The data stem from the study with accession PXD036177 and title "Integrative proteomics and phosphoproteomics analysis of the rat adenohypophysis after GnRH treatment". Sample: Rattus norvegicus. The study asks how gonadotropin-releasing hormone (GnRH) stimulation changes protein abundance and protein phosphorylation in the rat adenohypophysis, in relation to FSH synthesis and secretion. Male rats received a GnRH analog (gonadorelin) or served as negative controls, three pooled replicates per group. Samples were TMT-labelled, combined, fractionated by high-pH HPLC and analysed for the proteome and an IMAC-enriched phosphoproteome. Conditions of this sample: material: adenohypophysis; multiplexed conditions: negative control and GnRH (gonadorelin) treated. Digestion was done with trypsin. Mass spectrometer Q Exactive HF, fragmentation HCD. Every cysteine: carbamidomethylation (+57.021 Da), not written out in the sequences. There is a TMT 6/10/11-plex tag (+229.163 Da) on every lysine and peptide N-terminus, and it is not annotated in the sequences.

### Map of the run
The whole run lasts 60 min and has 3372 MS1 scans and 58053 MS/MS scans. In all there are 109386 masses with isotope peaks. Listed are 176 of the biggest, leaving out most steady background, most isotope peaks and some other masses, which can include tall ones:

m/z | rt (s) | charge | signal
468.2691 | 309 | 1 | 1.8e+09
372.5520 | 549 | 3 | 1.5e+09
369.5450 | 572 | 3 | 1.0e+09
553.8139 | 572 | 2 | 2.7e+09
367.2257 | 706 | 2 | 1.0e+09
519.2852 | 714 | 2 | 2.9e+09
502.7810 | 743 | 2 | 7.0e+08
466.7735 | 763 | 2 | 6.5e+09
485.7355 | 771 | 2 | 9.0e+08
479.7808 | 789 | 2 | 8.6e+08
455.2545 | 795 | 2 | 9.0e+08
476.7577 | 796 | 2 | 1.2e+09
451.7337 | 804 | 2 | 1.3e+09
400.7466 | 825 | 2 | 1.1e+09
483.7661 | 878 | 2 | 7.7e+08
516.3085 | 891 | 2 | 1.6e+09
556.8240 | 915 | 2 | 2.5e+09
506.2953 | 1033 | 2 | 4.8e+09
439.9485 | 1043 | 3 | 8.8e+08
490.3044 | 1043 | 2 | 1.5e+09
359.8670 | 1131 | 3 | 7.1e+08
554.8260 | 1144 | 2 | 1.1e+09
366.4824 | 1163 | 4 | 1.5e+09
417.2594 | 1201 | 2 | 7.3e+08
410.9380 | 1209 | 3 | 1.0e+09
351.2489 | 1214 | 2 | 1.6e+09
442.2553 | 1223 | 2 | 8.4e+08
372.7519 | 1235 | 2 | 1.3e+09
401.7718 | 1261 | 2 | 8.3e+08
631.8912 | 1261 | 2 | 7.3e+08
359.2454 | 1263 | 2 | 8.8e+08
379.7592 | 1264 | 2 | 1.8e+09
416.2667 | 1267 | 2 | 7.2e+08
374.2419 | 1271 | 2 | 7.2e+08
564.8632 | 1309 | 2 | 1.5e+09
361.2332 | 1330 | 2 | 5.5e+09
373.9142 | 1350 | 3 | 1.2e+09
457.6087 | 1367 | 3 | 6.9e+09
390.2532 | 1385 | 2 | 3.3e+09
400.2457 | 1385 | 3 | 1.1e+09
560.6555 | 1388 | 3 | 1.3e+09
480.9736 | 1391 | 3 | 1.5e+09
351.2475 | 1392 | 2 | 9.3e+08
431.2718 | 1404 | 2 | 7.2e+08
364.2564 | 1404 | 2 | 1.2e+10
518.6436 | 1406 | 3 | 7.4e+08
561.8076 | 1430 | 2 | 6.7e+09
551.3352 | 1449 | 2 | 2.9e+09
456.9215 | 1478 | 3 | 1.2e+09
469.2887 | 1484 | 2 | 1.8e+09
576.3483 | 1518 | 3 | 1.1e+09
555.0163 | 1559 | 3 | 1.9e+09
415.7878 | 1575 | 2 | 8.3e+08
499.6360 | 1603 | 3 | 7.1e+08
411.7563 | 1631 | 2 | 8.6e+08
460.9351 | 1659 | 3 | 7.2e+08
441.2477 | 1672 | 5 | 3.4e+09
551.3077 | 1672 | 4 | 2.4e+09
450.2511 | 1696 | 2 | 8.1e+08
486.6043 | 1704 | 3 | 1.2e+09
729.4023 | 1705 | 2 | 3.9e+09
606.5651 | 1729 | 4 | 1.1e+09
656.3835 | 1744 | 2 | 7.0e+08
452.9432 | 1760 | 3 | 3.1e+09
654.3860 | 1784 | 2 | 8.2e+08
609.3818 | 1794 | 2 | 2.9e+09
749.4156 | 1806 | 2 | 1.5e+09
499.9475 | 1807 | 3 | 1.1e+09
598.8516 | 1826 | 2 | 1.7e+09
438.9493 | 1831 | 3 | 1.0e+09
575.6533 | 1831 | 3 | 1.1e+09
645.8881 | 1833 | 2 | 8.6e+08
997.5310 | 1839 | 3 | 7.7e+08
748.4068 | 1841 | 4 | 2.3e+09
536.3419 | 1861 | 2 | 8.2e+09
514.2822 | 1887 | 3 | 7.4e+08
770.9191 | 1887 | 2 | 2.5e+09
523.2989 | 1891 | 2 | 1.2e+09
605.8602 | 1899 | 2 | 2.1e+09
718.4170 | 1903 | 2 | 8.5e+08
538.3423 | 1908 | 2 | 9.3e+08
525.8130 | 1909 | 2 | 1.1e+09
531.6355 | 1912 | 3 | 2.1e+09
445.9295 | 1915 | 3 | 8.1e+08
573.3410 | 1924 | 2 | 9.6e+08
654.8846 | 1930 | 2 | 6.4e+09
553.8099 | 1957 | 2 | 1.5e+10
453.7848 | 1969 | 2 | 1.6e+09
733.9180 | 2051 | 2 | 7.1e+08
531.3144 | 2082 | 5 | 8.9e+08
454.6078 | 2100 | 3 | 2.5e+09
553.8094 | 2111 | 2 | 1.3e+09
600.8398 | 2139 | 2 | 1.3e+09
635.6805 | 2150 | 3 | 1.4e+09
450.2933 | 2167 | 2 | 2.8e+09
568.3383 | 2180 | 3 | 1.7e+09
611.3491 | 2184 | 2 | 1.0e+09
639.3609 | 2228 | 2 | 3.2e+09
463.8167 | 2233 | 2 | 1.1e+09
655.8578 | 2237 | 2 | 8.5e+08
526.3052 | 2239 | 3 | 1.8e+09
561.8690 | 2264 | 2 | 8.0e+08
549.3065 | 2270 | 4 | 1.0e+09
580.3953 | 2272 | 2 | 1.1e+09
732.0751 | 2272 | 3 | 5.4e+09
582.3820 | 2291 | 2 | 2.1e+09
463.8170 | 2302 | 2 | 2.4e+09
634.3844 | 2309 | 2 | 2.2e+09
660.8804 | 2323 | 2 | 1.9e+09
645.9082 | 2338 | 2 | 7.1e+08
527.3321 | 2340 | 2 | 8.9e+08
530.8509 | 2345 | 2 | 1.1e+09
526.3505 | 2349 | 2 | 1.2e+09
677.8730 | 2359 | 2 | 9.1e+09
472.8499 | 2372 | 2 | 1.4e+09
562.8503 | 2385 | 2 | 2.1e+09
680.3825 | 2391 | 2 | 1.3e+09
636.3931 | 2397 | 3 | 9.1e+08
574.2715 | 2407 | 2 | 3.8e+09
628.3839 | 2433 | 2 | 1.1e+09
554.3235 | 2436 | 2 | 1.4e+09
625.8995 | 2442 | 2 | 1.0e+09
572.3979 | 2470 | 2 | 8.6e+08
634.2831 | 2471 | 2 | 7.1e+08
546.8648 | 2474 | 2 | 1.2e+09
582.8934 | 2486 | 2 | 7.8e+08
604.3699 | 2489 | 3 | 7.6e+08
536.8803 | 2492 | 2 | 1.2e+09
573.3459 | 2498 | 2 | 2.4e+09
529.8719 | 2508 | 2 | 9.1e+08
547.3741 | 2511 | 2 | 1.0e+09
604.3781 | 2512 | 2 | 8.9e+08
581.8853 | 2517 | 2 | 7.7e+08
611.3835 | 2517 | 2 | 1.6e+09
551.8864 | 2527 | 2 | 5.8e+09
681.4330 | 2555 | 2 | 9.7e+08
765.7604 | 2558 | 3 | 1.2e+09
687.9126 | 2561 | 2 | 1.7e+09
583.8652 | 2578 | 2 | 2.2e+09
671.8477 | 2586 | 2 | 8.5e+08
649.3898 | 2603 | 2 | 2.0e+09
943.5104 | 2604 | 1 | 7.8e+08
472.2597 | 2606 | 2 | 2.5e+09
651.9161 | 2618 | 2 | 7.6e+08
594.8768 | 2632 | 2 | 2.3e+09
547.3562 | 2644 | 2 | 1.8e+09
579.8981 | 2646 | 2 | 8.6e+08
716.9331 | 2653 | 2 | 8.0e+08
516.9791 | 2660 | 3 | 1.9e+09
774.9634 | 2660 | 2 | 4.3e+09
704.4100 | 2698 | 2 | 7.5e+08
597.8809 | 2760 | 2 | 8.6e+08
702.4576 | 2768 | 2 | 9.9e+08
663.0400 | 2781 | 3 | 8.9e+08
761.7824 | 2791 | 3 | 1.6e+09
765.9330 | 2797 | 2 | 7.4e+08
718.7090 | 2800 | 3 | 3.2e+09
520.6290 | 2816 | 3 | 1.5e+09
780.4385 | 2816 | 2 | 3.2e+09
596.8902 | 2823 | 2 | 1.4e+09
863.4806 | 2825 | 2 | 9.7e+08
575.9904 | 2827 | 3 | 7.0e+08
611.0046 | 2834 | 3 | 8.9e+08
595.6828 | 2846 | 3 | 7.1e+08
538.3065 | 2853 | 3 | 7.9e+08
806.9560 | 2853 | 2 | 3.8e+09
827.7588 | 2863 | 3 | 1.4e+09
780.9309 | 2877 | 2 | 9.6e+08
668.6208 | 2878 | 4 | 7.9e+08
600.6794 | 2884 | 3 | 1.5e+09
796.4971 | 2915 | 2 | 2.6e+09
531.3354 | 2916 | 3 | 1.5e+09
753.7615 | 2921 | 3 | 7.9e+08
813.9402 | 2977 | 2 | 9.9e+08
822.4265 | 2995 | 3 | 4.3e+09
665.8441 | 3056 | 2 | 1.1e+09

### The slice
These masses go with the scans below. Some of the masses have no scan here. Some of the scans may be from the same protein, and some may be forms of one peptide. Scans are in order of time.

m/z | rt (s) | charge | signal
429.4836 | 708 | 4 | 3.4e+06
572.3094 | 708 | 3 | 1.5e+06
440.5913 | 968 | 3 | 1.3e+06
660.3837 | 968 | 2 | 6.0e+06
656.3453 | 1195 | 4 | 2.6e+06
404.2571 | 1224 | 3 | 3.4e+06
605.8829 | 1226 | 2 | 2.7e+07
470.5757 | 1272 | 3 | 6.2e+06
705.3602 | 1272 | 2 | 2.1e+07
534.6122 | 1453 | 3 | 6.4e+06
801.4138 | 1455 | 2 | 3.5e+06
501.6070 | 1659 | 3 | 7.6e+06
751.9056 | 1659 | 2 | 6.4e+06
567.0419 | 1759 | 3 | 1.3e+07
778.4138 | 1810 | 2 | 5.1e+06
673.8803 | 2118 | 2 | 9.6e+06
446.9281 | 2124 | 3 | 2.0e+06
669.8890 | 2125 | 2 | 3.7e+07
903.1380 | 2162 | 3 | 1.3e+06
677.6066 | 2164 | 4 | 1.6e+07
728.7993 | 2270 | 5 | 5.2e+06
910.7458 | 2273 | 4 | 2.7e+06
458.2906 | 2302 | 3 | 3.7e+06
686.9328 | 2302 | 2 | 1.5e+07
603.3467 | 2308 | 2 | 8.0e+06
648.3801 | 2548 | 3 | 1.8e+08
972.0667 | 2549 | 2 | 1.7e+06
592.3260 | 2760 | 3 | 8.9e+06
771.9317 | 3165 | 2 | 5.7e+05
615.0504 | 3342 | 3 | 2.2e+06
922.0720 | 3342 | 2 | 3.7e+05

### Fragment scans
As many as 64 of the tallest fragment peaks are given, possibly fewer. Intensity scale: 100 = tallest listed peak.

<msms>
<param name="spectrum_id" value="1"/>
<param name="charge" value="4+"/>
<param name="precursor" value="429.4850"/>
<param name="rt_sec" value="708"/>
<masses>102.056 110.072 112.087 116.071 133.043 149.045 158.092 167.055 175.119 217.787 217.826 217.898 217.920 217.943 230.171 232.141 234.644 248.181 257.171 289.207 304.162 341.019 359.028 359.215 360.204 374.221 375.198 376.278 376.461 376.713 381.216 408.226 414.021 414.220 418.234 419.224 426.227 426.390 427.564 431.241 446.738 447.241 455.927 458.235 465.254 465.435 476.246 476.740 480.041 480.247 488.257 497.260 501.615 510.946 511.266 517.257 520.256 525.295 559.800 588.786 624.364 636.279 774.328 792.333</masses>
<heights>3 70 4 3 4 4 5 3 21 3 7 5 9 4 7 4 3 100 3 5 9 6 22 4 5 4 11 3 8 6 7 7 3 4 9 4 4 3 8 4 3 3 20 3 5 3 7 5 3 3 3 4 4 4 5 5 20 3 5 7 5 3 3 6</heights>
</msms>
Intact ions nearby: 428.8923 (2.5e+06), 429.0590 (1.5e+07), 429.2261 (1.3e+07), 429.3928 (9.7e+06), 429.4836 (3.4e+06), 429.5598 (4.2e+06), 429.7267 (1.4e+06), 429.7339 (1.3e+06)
Hits:
  THGVHMVLNHQGR (prob. 90%)
Source protein: Epithelial splicing regulatory protein 1 (Esrp1, B2RYD2)
Identified fragments: 110.072 (imm(H)) | 112.087 (imm(R-17)) | 158.092 (y1-17) | 175.119 (y1) | 230.171 (intact tag) | 232.141 (y2) | 234.644 (b2(2+)) | 360.204 (y3) | 381.216 (b5(2+)) | 446.738 (b6(2+)) | 447.241 (b6(2+) iso1) | 497.260 (y4) | 525.295 (b3) | 624.364 (b4)

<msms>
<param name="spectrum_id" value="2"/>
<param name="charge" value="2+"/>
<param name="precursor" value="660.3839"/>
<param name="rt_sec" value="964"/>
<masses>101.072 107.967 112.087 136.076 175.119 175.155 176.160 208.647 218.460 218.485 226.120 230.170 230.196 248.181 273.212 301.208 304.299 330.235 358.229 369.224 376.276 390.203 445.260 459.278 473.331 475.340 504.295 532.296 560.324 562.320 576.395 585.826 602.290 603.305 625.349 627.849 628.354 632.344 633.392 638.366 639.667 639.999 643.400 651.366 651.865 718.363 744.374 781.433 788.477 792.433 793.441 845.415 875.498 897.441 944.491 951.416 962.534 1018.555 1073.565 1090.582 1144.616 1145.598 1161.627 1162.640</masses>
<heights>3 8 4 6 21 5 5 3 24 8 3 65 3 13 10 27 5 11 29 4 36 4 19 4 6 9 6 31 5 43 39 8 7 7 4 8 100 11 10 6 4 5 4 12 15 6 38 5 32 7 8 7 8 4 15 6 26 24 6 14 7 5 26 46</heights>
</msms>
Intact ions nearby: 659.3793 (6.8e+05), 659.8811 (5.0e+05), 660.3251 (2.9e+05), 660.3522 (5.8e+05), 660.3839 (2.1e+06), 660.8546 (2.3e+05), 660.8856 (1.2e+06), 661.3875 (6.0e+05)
Hits:
  QSSPDTVK (prob. 99%)
Source protein: Collagen alpha-3(VI) chain (Col6a3, A0A8I6AHL9)
Identified fragments: 101.072 (imm(Q)) | 230.170 (intact tag) | 330.235 (a1) | 358.229 (b1) | 376.276 (y1) | 445.260 (b2) | 475.340 (y2) | 504.295 (a3) | 532.296 (b3) | 576.395 (y3) | 651.366 (precursor-18(2+)) | 651.865 (precursor-17(2+)) | 744.374 (b5) | 788.477 (y5) | 845.415 (b6) | 875.498 (y6) | 944.491 (b7) | 962.534 (y7)

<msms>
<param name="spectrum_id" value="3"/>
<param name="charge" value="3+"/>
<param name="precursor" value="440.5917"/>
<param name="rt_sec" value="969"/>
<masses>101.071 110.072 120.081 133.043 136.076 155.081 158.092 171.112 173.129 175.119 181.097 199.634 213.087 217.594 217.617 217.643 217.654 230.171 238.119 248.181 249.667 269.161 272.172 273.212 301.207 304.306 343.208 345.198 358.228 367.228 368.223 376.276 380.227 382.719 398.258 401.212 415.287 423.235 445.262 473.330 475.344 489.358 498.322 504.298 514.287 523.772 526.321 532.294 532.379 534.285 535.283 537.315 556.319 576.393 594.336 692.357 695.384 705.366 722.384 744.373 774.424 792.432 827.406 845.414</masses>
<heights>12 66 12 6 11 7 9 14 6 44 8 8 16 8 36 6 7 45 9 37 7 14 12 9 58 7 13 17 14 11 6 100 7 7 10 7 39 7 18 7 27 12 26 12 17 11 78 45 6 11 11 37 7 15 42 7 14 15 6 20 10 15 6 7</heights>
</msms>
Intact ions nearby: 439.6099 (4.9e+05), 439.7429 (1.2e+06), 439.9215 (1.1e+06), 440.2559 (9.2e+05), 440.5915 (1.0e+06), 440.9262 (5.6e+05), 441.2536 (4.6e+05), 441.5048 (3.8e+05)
The same neutral mass as scan 2, at another charge and at about the same time. The peaks in common include scan 2's b1, b2, b3, b5, b6, y1, y2 and y3.
Hits:
  QSSPDTVK (prob. 99%)
Source protein: Collagen alpha-3(VI) chain (Col6a3, A0A8I6AHL9)
Identified fragments: 101.071 (imm(Q)) | 230.171 (intact tag) | 358.228 (b1) | 376.276 (y1) | 445.262 (b2) | 475.344 (y2) | 504.298 (a3) | 514.287 (b3-18) | 532.294 (b3) | 576.393 (y3) | 744.373 (b5) | 827.406 (b6-18) | 845.414 (b6)
Apparently also in the isolation window: APQPTGPPPAR/3 at m/z 439.92, with 175.119 (y1) | 343.208 (y3) | 398.258 (b2) | 526.321 (b3) | 537.315 (y5) | 594.336 (y6) | 695.384 (y7) | 792.432 (y8)

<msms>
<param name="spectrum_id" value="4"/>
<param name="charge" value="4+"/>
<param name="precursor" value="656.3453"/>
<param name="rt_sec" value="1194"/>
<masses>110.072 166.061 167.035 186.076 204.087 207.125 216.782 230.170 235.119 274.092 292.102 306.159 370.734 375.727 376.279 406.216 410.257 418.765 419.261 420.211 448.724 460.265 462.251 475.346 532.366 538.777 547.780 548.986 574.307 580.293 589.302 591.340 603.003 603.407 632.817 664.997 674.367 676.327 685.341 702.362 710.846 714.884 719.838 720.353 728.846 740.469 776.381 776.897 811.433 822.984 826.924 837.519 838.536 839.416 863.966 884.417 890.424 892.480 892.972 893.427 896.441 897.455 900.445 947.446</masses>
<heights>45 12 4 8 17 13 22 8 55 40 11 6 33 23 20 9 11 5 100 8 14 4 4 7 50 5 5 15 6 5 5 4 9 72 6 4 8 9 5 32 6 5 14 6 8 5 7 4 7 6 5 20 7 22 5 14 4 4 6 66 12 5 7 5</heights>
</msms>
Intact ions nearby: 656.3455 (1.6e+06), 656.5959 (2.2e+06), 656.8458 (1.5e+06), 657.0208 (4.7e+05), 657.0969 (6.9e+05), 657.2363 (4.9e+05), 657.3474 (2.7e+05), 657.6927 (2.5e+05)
Hits:
  TENQHGPTTSSSLTDPHAGVK (prob. 99%)
Source protein: Cyclin-dependent kinase 13 (Cdk13, A0A8I6AEX0)
Identified fragments: 110.072 (imm(H)) | 207.125 (internal PH-28) | 230.170 (intact tag) | 235.119 (internal PH) | 306.159 (internal PHA) | 370.734 (y5(2+)) | 376.279 (y1) | 419.261 (y6(2+)) | 420.211 (b5(2+)) | 448.724 (b6(2+)) | 460.265 (b2) | 462.251 (internal PHAGV) | 475.346 (y2) | 532.366 (y3) | 538.777 (b8-18(2+)) | 547.780 (b8(2+)) | 574.307 (b3) | 589.302 (b9-18(2+)) | 603.407 (y4) | 632.817 (b10-18(2+)) | 674.367 (a4) | 676.327 (b11-18(2+)) | 685.341 (b11(2+)) | 702.362 (b4) | 719.838 (b12-18(2+)) | 728.846 (b12(2+)) | 740.469 (y5) | 776.381 (b13-18(2+)) | 811.433 (a5) | 837.519 (y6) | 839.416 (b5) | 863.966 (y15(2+)) | 884.417 (b15-18(2+)) | 892.480 (y16(2+)) | 893.427 (b15(2+)) | 896.441 (b6)

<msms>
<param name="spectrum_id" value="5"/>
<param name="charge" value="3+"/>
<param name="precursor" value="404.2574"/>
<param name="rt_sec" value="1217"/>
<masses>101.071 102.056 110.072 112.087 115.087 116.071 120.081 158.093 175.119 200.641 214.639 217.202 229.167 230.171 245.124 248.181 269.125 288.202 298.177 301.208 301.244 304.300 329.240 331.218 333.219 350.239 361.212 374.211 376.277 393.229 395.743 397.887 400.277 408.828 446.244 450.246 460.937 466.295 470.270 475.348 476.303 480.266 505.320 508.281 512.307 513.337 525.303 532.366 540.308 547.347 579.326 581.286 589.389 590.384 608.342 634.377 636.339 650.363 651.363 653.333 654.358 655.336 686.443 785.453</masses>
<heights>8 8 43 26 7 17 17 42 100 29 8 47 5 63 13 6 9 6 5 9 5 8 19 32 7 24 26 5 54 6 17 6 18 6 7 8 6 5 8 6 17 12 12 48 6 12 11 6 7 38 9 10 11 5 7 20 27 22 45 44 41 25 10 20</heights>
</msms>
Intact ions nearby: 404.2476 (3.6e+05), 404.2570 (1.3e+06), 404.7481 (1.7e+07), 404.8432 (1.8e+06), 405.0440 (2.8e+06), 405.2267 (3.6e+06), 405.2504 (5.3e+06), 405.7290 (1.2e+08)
Hits:
  TPPPGGVK (prob. 90%)
Source protein: Secretory carrier-associated membrane protein 1 (Scamp1, P56603)
Identified fragments: 230.171 (intact tag) | 331.218 (b1) | 376.277 (y1) | 400.277 (a2) | 475.348 (y2) | 532.366 (y3) | 589.389 (y4) | 686.443 (y5)

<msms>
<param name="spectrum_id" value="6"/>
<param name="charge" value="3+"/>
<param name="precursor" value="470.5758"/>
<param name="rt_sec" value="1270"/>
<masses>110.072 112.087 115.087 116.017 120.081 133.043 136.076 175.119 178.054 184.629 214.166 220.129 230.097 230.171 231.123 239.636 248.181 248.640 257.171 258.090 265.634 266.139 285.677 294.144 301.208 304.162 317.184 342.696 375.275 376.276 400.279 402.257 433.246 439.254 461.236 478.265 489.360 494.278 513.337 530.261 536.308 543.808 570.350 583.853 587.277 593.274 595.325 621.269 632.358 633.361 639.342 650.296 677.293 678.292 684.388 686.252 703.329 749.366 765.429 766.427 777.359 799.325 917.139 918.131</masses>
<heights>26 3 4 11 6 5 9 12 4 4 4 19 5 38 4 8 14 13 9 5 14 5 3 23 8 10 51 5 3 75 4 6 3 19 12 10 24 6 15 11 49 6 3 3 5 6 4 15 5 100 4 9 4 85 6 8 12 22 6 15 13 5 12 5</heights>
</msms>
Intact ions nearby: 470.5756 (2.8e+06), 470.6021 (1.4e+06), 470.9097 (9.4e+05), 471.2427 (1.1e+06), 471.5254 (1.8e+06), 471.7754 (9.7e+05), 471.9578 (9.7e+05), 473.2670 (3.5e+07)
Hits:
  ACCGVPCK (prob. 99%)
Source protein: Collagen alpha-3(VI) chain (Col6a3, A0A8I6AHL9)
Identified fragments: 133.043 (imm(C(cam))) | 230.097 (internal PC-28) | 230.171 (intact tag) | 258.090 (internal PC) | 301.208 (b1) | 317.184 (y3(2+)) | 376.276 (y1) | 433.246 (a2) | 461.236 (b2) | 536.308 (y2) | 593.274 (a3) | 621.269 (b3) | 633.361 (y3) | 650.296 (a4) | 678.292 (b4) | 749.366 (a5) | 777.359 (b5)

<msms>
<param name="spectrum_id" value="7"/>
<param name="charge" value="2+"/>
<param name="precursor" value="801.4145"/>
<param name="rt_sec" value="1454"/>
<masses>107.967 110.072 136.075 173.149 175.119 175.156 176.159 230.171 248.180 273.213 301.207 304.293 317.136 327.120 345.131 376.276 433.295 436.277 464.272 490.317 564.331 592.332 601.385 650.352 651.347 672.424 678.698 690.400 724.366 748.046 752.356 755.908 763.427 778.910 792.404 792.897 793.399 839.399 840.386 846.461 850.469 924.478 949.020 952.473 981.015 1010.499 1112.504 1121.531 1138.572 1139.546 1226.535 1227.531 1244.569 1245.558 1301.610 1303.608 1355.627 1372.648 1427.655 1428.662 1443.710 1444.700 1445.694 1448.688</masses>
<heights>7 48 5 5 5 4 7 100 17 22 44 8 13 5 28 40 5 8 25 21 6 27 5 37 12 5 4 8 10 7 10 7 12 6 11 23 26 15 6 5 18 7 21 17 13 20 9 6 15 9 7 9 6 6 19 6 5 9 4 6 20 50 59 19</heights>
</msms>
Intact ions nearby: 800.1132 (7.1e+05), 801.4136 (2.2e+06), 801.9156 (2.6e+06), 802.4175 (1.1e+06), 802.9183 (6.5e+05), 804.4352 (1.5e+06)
Hits:
  AYQCSICNK (prob. 99%)
Source protein: Zinc finger and BTB domain containing 20 (Zbtb20, D4A1U1)
Identified fragments: 136.075 (imm(Y)) | 230.171 (intact tag) | 273.213 (a1) | 301.207 (b1) | 376.276 (y1) | 436.277 (a2) | 464.272 (b2) | 490.317 (y2) | 564.331 (a3) | 592.332 (b3) | 650.352 (y3) | 724.366 (a4) | 752.356 (b4) | 763.427 (y4) | 792.404 (precursor-18(2+)) | 792.897 (precursor-17(2+)) | 793.399 (precursor-17(2+) iso1) | 839.399 (b5) | 850.469 (y5) | 924.478 (a6) | 952.473 (b6) | 1010.499 (y6) | 1112.504 (b7) | 1121.531 (y7-17) | 1138.572 (y7) | 1226.535 (b8) | 1227.531 (b8 iso1) | 1301.610 (y8)

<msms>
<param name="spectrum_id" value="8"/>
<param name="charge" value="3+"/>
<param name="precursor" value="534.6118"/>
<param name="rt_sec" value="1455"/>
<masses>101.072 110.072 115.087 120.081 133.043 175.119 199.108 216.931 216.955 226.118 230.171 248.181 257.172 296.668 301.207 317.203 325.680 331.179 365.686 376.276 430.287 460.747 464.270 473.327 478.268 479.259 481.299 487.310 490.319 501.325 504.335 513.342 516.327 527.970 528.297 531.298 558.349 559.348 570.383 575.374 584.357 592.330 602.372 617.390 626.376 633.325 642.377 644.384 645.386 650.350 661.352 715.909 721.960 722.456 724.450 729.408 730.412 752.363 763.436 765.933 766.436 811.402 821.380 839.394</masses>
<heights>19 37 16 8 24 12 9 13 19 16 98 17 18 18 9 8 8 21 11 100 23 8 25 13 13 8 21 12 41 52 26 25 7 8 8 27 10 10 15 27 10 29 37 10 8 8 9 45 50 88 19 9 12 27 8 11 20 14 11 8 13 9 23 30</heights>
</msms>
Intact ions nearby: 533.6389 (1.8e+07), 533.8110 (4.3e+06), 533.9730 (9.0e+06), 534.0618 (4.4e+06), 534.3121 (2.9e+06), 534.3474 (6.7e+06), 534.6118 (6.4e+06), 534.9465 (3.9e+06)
Same neutral mass as scan 7, in a different charge state and at about the same time. The peaks in common include scan 7's b2, b3, b4, b5, y1, y2, y3 and y4.
Hits:
  AYQCSICNK (prob. 99%)
Source protein: Zinc finger and BTB domain containing 20 (Zbtb20, D4A1U1)
Identified fragments: 101.072 (imm(Q)) | 133.043 (imm(C(cam))) | 230.171 (intact tag) | 301.207 (b1) | 325.680 (y3(2+)) | 376.276 (y1) | 464.270 (b2) | 490.319 (y2) | 592.330 (b3) | 633.325 (y3-17) | 650.350 (y3) | 752.363 (b4) | 763.436 (y4) | 811.402 (a5) | 821.380 (b5-18) | 839.394 (b5)

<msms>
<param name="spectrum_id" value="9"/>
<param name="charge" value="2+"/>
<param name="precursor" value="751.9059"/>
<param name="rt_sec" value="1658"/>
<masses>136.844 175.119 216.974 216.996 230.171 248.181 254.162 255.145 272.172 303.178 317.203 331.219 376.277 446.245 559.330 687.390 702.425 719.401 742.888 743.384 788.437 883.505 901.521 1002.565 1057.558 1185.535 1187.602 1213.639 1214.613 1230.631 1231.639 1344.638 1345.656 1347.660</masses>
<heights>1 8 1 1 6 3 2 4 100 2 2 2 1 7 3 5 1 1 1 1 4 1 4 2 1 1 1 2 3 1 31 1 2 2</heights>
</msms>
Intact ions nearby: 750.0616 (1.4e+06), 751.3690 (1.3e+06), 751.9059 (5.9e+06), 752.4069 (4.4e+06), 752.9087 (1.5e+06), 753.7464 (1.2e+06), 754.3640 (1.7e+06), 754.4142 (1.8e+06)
Hits:
  TDLQTITNDPR (prob. 99%)
Source protein: Collagen alpha-3(VI) chain (Col6a3, A0A8I6AHL9)
Identified fragments: 175.119 (y1) | 230.171 (intact tag) | 254.162 (y2-18) | 255.145 (y2-17) | 272.172 (y2) | 331.219 (b1) | 446.245 (b2) | 559.330 (b3) | 687.390 (b4) | 788.437 (b5) | 883.505 (b6-18) | 901.521 (b6) | 1002.565 (b7) | 1057.558 (y9) | 1213.639 (b9-18) | 1214.613 (b9-17) | 1231.639 (b9)

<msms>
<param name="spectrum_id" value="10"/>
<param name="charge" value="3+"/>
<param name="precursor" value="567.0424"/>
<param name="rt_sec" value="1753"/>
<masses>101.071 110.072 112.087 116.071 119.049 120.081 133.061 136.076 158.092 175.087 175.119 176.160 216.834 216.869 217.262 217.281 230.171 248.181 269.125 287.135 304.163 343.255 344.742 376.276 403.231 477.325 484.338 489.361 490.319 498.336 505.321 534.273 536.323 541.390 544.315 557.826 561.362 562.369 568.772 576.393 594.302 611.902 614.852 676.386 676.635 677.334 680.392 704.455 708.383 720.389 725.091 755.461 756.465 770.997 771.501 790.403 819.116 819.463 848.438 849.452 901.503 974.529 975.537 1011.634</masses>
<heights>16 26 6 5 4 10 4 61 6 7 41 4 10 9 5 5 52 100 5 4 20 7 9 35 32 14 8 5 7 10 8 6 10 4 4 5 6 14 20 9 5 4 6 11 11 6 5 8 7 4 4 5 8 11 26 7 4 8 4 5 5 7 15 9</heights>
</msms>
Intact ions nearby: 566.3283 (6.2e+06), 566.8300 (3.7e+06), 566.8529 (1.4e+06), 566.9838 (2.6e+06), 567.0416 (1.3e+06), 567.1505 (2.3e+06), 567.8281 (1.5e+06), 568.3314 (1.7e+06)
Hits:
  TKPPLQVTK (prob. 90%)
Source protein: Cyclin-dependent kinase 13 (Cdk13, A0A8I6AEX0)
Identified fragments: 101.071 (imm(Q)) | 230.171 (intact tag) | 344.742 (b2(2+)) | 376.276 (y1) | 477.325 (y2) | 498.336 (b5(2+)) | 561.362 (precursor-17(3+)) | 562.369 (b6(2+)) | 576.393 (y3) | 611.902 (b7(2+)) | 704.455 (y4) | 1011.634 (y7)

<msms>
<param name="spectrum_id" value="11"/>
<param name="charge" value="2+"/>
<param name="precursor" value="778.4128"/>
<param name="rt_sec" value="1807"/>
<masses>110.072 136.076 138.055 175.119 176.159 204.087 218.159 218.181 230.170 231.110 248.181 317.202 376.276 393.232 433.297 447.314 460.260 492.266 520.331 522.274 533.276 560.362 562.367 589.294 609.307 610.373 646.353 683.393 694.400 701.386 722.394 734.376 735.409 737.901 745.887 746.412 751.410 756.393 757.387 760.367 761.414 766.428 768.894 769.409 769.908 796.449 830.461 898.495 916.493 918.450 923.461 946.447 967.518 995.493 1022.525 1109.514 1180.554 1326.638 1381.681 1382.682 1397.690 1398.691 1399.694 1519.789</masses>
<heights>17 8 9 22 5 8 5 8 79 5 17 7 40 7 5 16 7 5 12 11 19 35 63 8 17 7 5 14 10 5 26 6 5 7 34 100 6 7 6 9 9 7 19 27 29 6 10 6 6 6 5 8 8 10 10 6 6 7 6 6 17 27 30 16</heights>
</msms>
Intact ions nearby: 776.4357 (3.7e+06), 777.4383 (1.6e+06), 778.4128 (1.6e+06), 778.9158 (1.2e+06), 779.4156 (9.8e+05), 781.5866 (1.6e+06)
Hits:
  TEEGNWYAK (prob. 99%)
Source protein: Schlafen family member 5 (Slfn5, A0A096MK60)
Identified fragments: 136.076 (imm(Y)) | 230.170 (intact tag) | 376.276 (y1) | 447.314 (y2) | 460.260 (b2) | 589.294 (b3) | 610.373 (y3) | 760.367 (b5) | 769.409 (precursor-18(2+)) | 769.908 (precursor-17(2+)) | 796.449 (y4) | 918.450 (a6) | 946.447 (b6) | 967.518 (y6) | 1109.514 (b7) | 1180.554 (b8)

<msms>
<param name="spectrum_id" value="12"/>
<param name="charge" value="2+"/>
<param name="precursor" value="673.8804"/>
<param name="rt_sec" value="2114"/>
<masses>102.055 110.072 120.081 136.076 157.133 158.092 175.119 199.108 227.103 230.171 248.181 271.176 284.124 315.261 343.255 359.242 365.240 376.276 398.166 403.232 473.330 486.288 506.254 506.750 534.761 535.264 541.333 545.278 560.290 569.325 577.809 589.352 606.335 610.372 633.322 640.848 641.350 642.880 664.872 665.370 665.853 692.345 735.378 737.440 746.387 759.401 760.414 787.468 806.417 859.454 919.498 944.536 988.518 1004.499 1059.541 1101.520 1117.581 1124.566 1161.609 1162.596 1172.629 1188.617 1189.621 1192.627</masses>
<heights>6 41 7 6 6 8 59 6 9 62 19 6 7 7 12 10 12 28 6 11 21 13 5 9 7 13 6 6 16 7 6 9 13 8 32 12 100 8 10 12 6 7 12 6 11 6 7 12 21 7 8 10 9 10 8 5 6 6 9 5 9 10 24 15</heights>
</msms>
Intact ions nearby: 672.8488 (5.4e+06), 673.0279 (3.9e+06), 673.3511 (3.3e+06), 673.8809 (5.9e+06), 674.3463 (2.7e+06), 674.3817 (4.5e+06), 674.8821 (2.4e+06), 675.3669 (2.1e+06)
Hits:
  SQN(deam)SVLEAIR (prob. 85%)
  SQ(deam)NSVLEAIR (prob. 10%)
Same sequence; the site is what is uncertain.
Source protein: Collagen alpha-3(VI) chain (Col6a3, A0A8I6AHL9)
Identified fragments, assuming the first: 102.055 (imm(E)) | 158.092 (y1-17) | 175.119 (y1) | 230.171 (intact tag) | 271.176 (y2-17) | 359.242 (y3) | 560.290 (b3) | 664.872 (precursor-18(2+)) | 665.370 (precursor-17(2+)) | 746.387 (b5) | 787.468 (y7) | 988.518 (b7) | 1059.541 (b8) | 1172.629 (b9)

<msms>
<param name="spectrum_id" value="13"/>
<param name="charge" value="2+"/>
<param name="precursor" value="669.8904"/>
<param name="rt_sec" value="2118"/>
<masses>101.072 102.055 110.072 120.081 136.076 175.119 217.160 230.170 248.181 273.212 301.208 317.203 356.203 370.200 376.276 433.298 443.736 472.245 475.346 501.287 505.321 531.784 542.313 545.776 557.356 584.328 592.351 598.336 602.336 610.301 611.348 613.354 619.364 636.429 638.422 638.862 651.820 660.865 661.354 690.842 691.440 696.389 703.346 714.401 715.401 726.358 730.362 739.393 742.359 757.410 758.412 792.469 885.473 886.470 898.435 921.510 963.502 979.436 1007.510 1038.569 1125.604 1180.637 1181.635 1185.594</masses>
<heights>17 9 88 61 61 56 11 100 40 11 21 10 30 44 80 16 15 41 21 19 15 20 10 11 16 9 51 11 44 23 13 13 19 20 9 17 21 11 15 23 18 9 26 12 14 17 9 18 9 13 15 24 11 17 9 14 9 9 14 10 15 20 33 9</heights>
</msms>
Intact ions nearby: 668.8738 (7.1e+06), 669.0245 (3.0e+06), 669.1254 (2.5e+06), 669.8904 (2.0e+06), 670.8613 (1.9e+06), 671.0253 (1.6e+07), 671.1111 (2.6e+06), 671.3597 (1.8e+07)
Hits:
  ATGEDFLK (prob. 90%)
Source protein: Epithelial splicing regulatory protein 1 (Esrp1, B2RYD2)
Identified fragments: 102.055 (imm(E)) | 120.081 (imm(F)) | 230.170 (intact tag) | 273.212 (a1) | 301.208 (b1) | 376.276 (y1) | 636.429 (y3) | 703.346 (b5) | 963.502 (b7) | 1038.569 (y7)

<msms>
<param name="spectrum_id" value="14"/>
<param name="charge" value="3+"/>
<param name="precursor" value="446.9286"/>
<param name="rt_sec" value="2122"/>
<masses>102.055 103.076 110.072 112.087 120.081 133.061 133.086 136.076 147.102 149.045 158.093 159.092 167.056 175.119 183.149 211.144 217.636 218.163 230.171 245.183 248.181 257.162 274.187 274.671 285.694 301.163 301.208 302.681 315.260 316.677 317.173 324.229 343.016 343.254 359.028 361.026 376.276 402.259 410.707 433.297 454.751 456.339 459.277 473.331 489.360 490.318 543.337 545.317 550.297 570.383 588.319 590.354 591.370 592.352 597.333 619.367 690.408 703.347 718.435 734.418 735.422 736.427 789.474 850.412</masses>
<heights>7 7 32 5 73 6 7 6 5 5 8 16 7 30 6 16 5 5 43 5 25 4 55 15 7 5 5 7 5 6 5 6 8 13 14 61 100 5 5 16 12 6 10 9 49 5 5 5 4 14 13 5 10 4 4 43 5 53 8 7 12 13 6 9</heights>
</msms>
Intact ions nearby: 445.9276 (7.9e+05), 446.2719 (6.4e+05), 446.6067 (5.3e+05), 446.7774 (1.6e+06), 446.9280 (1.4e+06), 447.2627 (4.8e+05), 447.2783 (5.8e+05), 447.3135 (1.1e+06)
The same neutral mass as scan 13, in a different charge state and at about the same time. Shared peaks include that scan's b1, b5 and y1.
Hits:
  ATGEDFLK (prob. 99%)
Source protein: Epithelial splicing regulatory protein 1 (Esrp1, B2RYD2)
Identified fragments: 102.055 (imm(E)) | 120.081 (imm(F)) | 230.171 (intact tag) | 245.183 (y2(2+)) | 301.208 (b1) | 376.276 (y1) | 402.259 (b2) | 459.277 (b3) | 489.360 (y2) | 588.319 (b4) | 703.347 (b5) | 850.412 (b6)

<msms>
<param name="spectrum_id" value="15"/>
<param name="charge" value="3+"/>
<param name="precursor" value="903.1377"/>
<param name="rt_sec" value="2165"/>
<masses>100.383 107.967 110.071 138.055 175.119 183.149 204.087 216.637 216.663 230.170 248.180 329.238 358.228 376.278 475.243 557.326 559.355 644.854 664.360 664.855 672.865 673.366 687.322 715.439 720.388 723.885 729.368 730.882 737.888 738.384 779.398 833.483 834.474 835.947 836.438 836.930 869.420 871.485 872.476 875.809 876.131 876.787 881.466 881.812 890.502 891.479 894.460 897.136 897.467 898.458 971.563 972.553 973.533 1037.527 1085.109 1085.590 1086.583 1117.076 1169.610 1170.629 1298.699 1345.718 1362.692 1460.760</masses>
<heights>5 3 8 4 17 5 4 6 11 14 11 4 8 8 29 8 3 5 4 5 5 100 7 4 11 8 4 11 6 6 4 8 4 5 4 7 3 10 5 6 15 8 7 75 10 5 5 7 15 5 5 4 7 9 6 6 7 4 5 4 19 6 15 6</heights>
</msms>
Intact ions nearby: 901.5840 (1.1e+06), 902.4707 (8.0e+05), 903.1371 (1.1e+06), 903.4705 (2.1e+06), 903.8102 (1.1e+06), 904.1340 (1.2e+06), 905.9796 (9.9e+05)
Hits:
  TRPEFYLNSHM(ox)DQQGVISAIR (prob. 90%)
Source protein: Collagen alpha-3(VI) chain (Col6a3, A0A8I6AHL9)
Identified fragments: 110.071 (imm(H)) | 175.119 (y1) | 230.170 (intact tag) | 358.228 (y7(2+)) | 559.355 (y5) | 715.439 (y7) | 729.368 (y13(2+)) | 737.888 (b10(2+)) | 738.384 (b10(2+) iso1) | 897.136 (precursor-18(3+)) | 897.467 (precursor-17(3+)) | 971.563 (y9) | 1086.583 (y10)

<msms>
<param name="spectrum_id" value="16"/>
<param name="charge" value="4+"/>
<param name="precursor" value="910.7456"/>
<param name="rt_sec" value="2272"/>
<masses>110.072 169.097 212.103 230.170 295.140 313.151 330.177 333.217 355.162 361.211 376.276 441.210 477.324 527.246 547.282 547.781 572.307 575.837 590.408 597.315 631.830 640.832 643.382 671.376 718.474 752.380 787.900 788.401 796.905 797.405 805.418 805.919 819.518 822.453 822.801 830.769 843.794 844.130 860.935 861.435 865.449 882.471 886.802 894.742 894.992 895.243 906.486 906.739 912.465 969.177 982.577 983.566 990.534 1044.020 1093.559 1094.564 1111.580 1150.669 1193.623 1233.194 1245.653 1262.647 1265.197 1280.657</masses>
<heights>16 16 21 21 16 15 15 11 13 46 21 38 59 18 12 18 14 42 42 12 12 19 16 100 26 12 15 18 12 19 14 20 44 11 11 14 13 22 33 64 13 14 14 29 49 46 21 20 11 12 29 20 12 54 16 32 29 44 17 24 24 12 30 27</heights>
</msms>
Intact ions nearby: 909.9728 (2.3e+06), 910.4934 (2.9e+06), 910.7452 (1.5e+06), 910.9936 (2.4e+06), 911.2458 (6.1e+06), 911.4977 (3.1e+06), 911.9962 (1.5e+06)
Hits:
  MPNVPNTQPAIM(ox)KPTEEHPAYTQITK (prob. 90%)
Source protein: Secretory carrier-associated membrane protein 1 (Scamp1, P56603)
Identified fragments: 110.072 (imm(H)) | 169.097 (internal PA) | 212.103 (internal PN) | 230.170 (intact tag) | 295.140 (internal PNT-18) | 313.151 (internal PNT) | 333.217 (a1) | 361.211 (b1) | 376.276 (y1) | 441.210 (internal PNTQ) | 477.324 (y2) | 572.307 (b3) | 575.837 (y8(2+)) | 590.408 (y3) | 643.382 (a4) | 671.376 (b4) | 718.474 (y4) | 819.518 (y5) | 830.769 (b18(3+)) | 843.794 (y18(3+)) | 844.130 (y18(3+) iso1) | 865.449 (b6-17) | 882.471 (b6) | 886.802 (b20(3+)) | 894.742 (precursor-64(4+)) | 894.992 (precursor-64(4+) iso1) | 895.243 (precursor-64(4+) iso2) | 906.486 (precursor-17(4+)) | 906.739 (precursor-17(4+) iso1) | 982.577 (y6) | 990.534 (y22(3+)) | 1093.559 (b8-18) | 1111.580 (b8) | 1150.669 (y8) | 1233.194 (y18-64(2+)) | 1245.653 (b18(2+)) | 1262.647 (b10-17) | 1265.197 (y18(2+))

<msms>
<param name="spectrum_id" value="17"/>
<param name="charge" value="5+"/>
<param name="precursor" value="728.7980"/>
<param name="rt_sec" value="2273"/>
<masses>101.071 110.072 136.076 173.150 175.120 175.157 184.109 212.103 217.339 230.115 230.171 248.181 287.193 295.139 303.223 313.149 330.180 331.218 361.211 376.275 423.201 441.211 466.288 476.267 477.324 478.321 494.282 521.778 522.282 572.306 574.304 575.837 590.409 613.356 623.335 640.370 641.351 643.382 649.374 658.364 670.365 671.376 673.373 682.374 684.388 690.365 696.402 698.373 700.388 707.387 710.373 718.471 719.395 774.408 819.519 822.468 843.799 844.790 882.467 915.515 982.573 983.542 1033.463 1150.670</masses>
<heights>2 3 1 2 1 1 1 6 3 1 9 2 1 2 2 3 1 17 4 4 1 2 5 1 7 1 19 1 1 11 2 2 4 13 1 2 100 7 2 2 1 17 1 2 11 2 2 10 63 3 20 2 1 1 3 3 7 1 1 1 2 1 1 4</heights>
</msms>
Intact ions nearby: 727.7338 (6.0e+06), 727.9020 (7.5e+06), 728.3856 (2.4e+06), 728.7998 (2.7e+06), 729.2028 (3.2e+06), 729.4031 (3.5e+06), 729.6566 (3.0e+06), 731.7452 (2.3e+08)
Same neutral mass as scan 16, in a different charge state and at about the same time. Shared peaks include that scan's y2, y3, y4, y5, y6, y8, y8(2+) and y18(3+).
Hits:
  MPNVPNTQPAIM(ox)KPTEEHPAYTQITK (prob. 90%)
Source protein: Secretory carrier-associated membrane protein 1 (Scamp1, P56603)
Identified fragments: 101.071 (imm(Q)) | 110.072 (imm(H)) | 136.076 (imm(Y)) | 230.171 (intact tag) | 287.193 (y3-17(2+)) | 295.139 (internal PNT-18) | 313.149 (internal PNT) | 361.211 (b1) | 376.275 (y1) | 441.211 (internal PNTQ) | 477.324 (y2) | 572.306 (b3) | 575.837 (y8(2+)) | 590.409 (y3) | 643.382 (a4) | 671.376 (b4) | 718.471 (y4) | 819.519 (y5) | 843.799 (y18(3+)) | 882.467 (b6) | 982.573 (y6) | 1150.670 (y8)

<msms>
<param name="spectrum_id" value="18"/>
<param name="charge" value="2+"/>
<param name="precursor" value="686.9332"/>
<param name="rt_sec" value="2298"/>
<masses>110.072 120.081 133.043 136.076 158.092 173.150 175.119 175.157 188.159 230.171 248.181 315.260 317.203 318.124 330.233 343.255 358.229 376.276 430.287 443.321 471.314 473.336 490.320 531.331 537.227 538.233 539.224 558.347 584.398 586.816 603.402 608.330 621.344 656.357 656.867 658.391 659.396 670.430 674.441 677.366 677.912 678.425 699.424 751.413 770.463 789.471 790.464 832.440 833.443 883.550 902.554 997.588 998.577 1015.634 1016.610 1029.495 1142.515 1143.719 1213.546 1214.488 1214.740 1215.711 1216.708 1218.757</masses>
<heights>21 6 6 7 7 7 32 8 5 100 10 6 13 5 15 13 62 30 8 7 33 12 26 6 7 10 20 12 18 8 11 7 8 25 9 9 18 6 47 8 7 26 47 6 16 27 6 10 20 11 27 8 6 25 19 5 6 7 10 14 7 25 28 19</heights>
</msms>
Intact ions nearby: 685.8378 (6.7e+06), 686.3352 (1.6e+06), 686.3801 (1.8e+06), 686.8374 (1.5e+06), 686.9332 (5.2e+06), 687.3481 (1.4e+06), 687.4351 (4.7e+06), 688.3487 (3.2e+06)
Hits:
  QIIDAINK (prob. 99%)
Source protein: Collagen alpha-3(VI) chain (Col6a3, A0A8I6AHL9)
Identified fragments: 230.171 (intact tag) | 330.233 (a1) | 358.229 (b1) | 376.276 (y1) | 443.321 (a2) | 471.314 (b2) | 490.320 (y2) | 584.398 (b3) | 603.402 (y3) | 674.441 (y4) | 678.425 (precursor-17(2+)) | 699.424 (b4) | 770.463 (b5) | 789.471 (y5) | 883.550 (b6) | 902.554 (y6) | 997.588 (b7) | 1015.634 (y7)

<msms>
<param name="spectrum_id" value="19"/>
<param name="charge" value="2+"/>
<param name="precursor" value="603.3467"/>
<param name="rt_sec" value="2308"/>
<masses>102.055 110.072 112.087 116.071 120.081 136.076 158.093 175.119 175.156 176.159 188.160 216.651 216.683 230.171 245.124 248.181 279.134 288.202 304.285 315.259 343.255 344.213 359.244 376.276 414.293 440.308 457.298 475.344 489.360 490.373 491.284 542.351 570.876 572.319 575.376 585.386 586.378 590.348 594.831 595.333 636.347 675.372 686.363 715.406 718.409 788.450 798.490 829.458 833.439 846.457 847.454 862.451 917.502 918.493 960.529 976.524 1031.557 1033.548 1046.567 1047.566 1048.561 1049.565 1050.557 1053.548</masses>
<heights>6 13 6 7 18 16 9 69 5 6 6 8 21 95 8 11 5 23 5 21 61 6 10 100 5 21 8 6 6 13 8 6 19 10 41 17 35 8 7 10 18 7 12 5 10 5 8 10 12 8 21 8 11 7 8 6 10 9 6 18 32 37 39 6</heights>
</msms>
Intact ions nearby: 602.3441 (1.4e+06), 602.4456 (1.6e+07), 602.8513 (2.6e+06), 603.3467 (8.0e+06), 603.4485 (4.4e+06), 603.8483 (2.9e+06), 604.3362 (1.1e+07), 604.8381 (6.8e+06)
Hits:
  FNVQELAR (prob. 99%)
Source protein: NEDD4 binding protein 2-like 1 (N4bp2l1, A0A0G2K1B7)
Identified fragments: 102.055 (imm(E)) | 112.087 (imm(R-17)) | 120.081 (imm(F)) | 158.093 (y1-17) | 175.119 (y1) | 230.171 (intact tag) | 359.244 (y3) | 491.284 (b2) | 590.348 (b3) | 594.831 (precursor-17(2+)) | 595.333 (precursor-17(2+) iso1) | 715.406 (y6) | 718.409 (b4) | 829.458 (y7) | 847.454 (b5) | 960.529 (b6) | 1031.557 (b7)
Apparently also in the isolation window: NIDNFLSR/2 at m/z 604.34, with 457.298 (b2) | 636.347 (y5) | 686.363 (b4) | 833.439 (b5) | 1033.548 (b7)

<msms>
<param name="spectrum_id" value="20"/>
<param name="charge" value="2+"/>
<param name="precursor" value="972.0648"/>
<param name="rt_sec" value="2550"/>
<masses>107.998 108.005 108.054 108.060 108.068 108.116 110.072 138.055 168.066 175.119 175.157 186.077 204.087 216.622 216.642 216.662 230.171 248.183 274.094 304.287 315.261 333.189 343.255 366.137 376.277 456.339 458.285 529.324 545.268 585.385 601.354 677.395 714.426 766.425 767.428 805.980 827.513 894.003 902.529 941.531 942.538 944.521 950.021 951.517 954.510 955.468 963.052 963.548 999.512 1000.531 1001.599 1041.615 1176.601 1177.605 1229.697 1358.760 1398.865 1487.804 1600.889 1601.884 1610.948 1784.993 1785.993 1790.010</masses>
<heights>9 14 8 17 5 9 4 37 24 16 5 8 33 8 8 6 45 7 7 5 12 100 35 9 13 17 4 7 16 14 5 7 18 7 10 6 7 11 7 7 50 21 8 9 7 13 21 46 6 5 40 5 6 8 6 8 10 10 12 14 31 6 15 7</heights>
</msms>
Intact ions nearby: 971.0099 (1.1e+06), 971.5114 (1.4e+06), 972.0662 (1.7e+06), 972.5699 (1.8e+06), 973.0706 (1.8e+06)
Hits:
  IIEELDVKPDGTR (prob. 99%)
Source protein: Collagen alpha-3(VI) chain (Col6a3, A0A8I6AHL9)
Identified fragments: 175.119 (y1) | 230.171 (intact tag) | 315.261 (a1) | 333.189 (y3) | 343.255 (b1) | 456.339 (b2) | 545.268 (y5) | 585.385 (b3) | 714.426 (b4) | 805.980 (b10(2+)) | 827.513 (b5) | 902.529 (y6) | 942.538 (b6) | 963.052 (precursor-18(2+)) | 963.548 (precursor-17(2+)) | 1001.599 (y7) | 1041.615 (b7) | 1229.697 (y9) | 1358.760 (y10) | 1398.865 (b8) | 1487.804 (y11) | 1600.889 (y12) | 1601.884 (y12 iso1) | 1610.948 (b10)

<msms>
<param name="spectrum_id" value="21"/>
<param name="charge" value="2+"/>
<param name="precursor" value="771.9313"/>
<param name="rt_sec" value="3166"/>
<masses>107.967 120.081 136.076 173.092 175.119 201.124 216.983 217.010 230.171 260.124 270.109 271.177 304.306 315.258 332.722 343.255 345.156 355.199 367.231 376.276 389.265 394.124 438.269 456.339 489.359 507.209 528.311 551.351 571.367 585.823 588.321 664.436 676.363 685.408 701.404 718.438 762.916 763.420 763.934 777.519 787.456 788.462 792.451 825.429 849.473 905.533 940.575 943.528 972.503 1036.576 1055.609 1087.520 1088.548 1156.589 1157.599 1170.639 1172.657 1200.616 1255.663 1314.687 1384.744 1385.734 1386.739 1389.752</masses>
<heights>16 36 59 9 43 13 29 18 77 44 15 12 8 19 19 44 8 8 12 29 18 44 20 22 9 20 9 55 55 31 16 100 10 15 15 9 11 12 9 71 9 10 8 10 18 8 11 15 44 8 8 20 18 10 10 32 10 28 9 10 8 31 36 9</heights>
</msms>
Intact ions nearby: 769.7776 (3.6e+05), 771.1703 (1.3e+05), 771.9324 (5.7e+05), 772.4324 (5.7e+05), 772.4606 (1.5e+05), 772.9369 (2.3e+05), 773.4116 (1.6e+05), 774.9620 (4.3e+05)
Hits:
  LIDFMYSGVLR (prob. 99%)
Source protein: Zinc finger and BTB domain containing 20 (Zbtb20, D4A1U1)
Identified fragments: 120.081 (imm(F)) | 136.076 (imm(Y)) | 175.119 (y1) | 230.171 (intact tag) | 271.177 (y2-17) | 315.258 (a1) | 343.255 (b1) | 456.339 (b2) | 571.367 (b3) | 718.438 (b4) | 762.916 (precursor-18(2+)) | 763.420 (precursor-17(2+)) | 825.429 (y7) | 849.473 (b5) | 972.503 (y8) | 1087.520 (y9) | 1156.589 (b8) | 1157.599 (b8 iso1) | 1200.616 (y10) | 1255.663 (b9)

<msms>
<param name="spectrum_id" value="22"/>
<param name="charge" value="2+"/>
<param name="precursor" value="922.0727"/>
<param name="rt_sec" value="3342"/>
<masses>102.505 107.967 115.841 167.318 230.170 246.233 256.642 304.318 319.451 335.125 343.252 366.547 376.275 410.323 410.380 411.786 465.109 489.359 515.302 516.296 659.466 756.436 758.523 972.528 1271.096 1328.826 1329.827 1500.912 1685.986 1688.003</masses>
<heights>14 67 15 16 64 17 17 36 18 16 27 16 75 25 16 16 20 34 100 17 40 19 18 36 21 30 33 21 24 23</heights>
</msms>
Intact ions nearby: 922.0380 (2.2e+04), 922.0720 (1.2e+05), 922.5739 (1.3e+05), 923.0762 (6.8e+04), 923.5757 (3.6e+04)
Hits:
  IGDLQSEIVGLLK (prob. 99%)
Source protein: Collagen alpha-3(VI) chain (Col6a3, A0A8I6AHL9)
Identified fragments: 230.170 (intact tag) | 343.252 (b1) | 376.275 (y1) | 489.359 (y2) | 515.302 (b3) | 659.466 (y4) | 756.436 (b5) | 758.523 (y5) | 972.528 (b7) | 1328.826 (y10) | 1329.827 (y10 iso1) | 1500.912 (y12)

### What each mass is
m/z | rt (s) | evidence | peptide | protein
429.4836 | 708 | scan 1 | THGVHMVLNHQGR | Esrp1
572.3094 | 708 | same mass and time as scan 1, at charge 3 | THGVHMVLNHQGR | Esrp1
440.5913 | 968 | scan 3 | QSSPDTVK | Col6a3
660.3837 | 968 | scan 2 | QSSPDTVK | Col6a3
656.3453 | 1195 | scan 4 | TENQHGPTTSSSLTDPHAGVK | Cdk13
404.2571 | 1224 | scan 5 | TPPPGGVK | Scamp1
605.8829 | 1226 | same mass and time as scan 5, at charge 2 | TPPPGGVK | Scamp1
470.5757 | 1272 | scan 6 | ACCGVPCK | Col6a3
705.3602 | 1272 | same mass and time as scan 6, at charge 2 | ACCGVPCK | Col6a3
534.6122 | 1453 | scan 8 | AYQCSICNK | Zbtb20
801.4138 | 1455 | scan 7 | AYQCSICNK | Zbtb20
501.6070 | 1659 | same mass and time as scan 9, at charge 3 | TDLQTITNDPR | Col6a3
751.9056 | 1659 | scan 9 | TDLQTITNDPR | Col6a3
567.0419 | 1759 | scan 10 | TKPPLQVTK | Cdk13
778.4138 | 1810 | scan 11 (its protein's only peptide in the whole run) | TEEGNWYAK | Slfn5 (rests on one peptide)
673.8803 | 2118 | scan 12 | SQN(deam)SVLEAIR (site uncertain) | Col6a3
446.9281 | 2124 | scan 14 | ATGEDFLK | Esrp1
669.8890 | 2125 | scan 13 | ATGEDFLK | Esrp1
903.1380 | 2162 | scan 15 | TRPEFYLNSHM(ox)DQQGVISAIR | Col6a3
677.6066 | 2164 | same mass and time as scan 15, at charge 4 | TRPEFYLNSHM(ox)DQQGVISAIR | Col6a3
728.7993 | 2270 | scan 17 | MPNVPNTQPAIM(ox)KPTEEHPAYTQITK | Scamp1
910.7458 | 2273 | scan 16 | MPNVPNTQPAIM(ox)KPTEEHPAYTQITK | Scamp1
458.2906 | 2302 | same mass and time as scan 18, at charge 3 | QIIDAINK | Col6a3
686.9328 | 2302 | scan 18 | QIIDAINK | Col6a3
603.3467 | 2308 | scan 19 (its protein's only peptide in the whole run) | FNVQELAR | N4bp2l1 (rests on one peptide)
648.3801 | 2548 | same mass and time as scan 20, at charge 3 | IIEELDVKPDGTR | Col6a3
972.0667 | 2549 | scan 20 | IIEELDVKPDGTR | Col6a3
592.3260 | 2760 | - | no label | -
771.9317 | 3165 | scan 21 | LIDFMYSGVLR | Zbtb20
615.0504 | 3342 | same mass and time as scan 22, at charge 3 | IGDLQSEIVGLLK | Col6a3
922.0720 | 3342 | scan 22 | IGDLQSEIVGLLK | Col6a3

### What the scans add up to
- Scans 1, 13 and 14: 2 peptides of Epithelial splicing regulatory protein 1 (Esrp1, B2RYD2). These scans cover residues 300-307 and 474-486 of its 677 residues.
- Scans 2, 3, 6, 9, 12, 15, 18, 20 and 22: 8 peptides of Collagen alpha-3(VI) chain (Col6a3, A0A8I6AHL9). These scans cover residues 862-874, 1002-1014, 1074-1094, 1493-1502, 1579-1589, 1698-1705, 1936-1943 and 2025-2032 of its 3316 residues.
- Scans 4 and 10: 2 peptides of Cyclin-dependent kinase 13 (Cdk13, A0A8I6AEX0). These scans cover residues 540-548 and 1294-1314 of its 1527 residues.
- Scans 5, 16 and 17: 2 peptides of Secretory carrier-associated membrane protein 1 (Scamp1, P56603). These scans cover residues 45-78 of its 338 residues.
- Scans 7, 8 and 21: 2 peptides of Zinc finger and BTB domain containing 20 (Zbtb20, D4A1U1). These scans cover residues 173-183 and 652-660 of its 760 residues.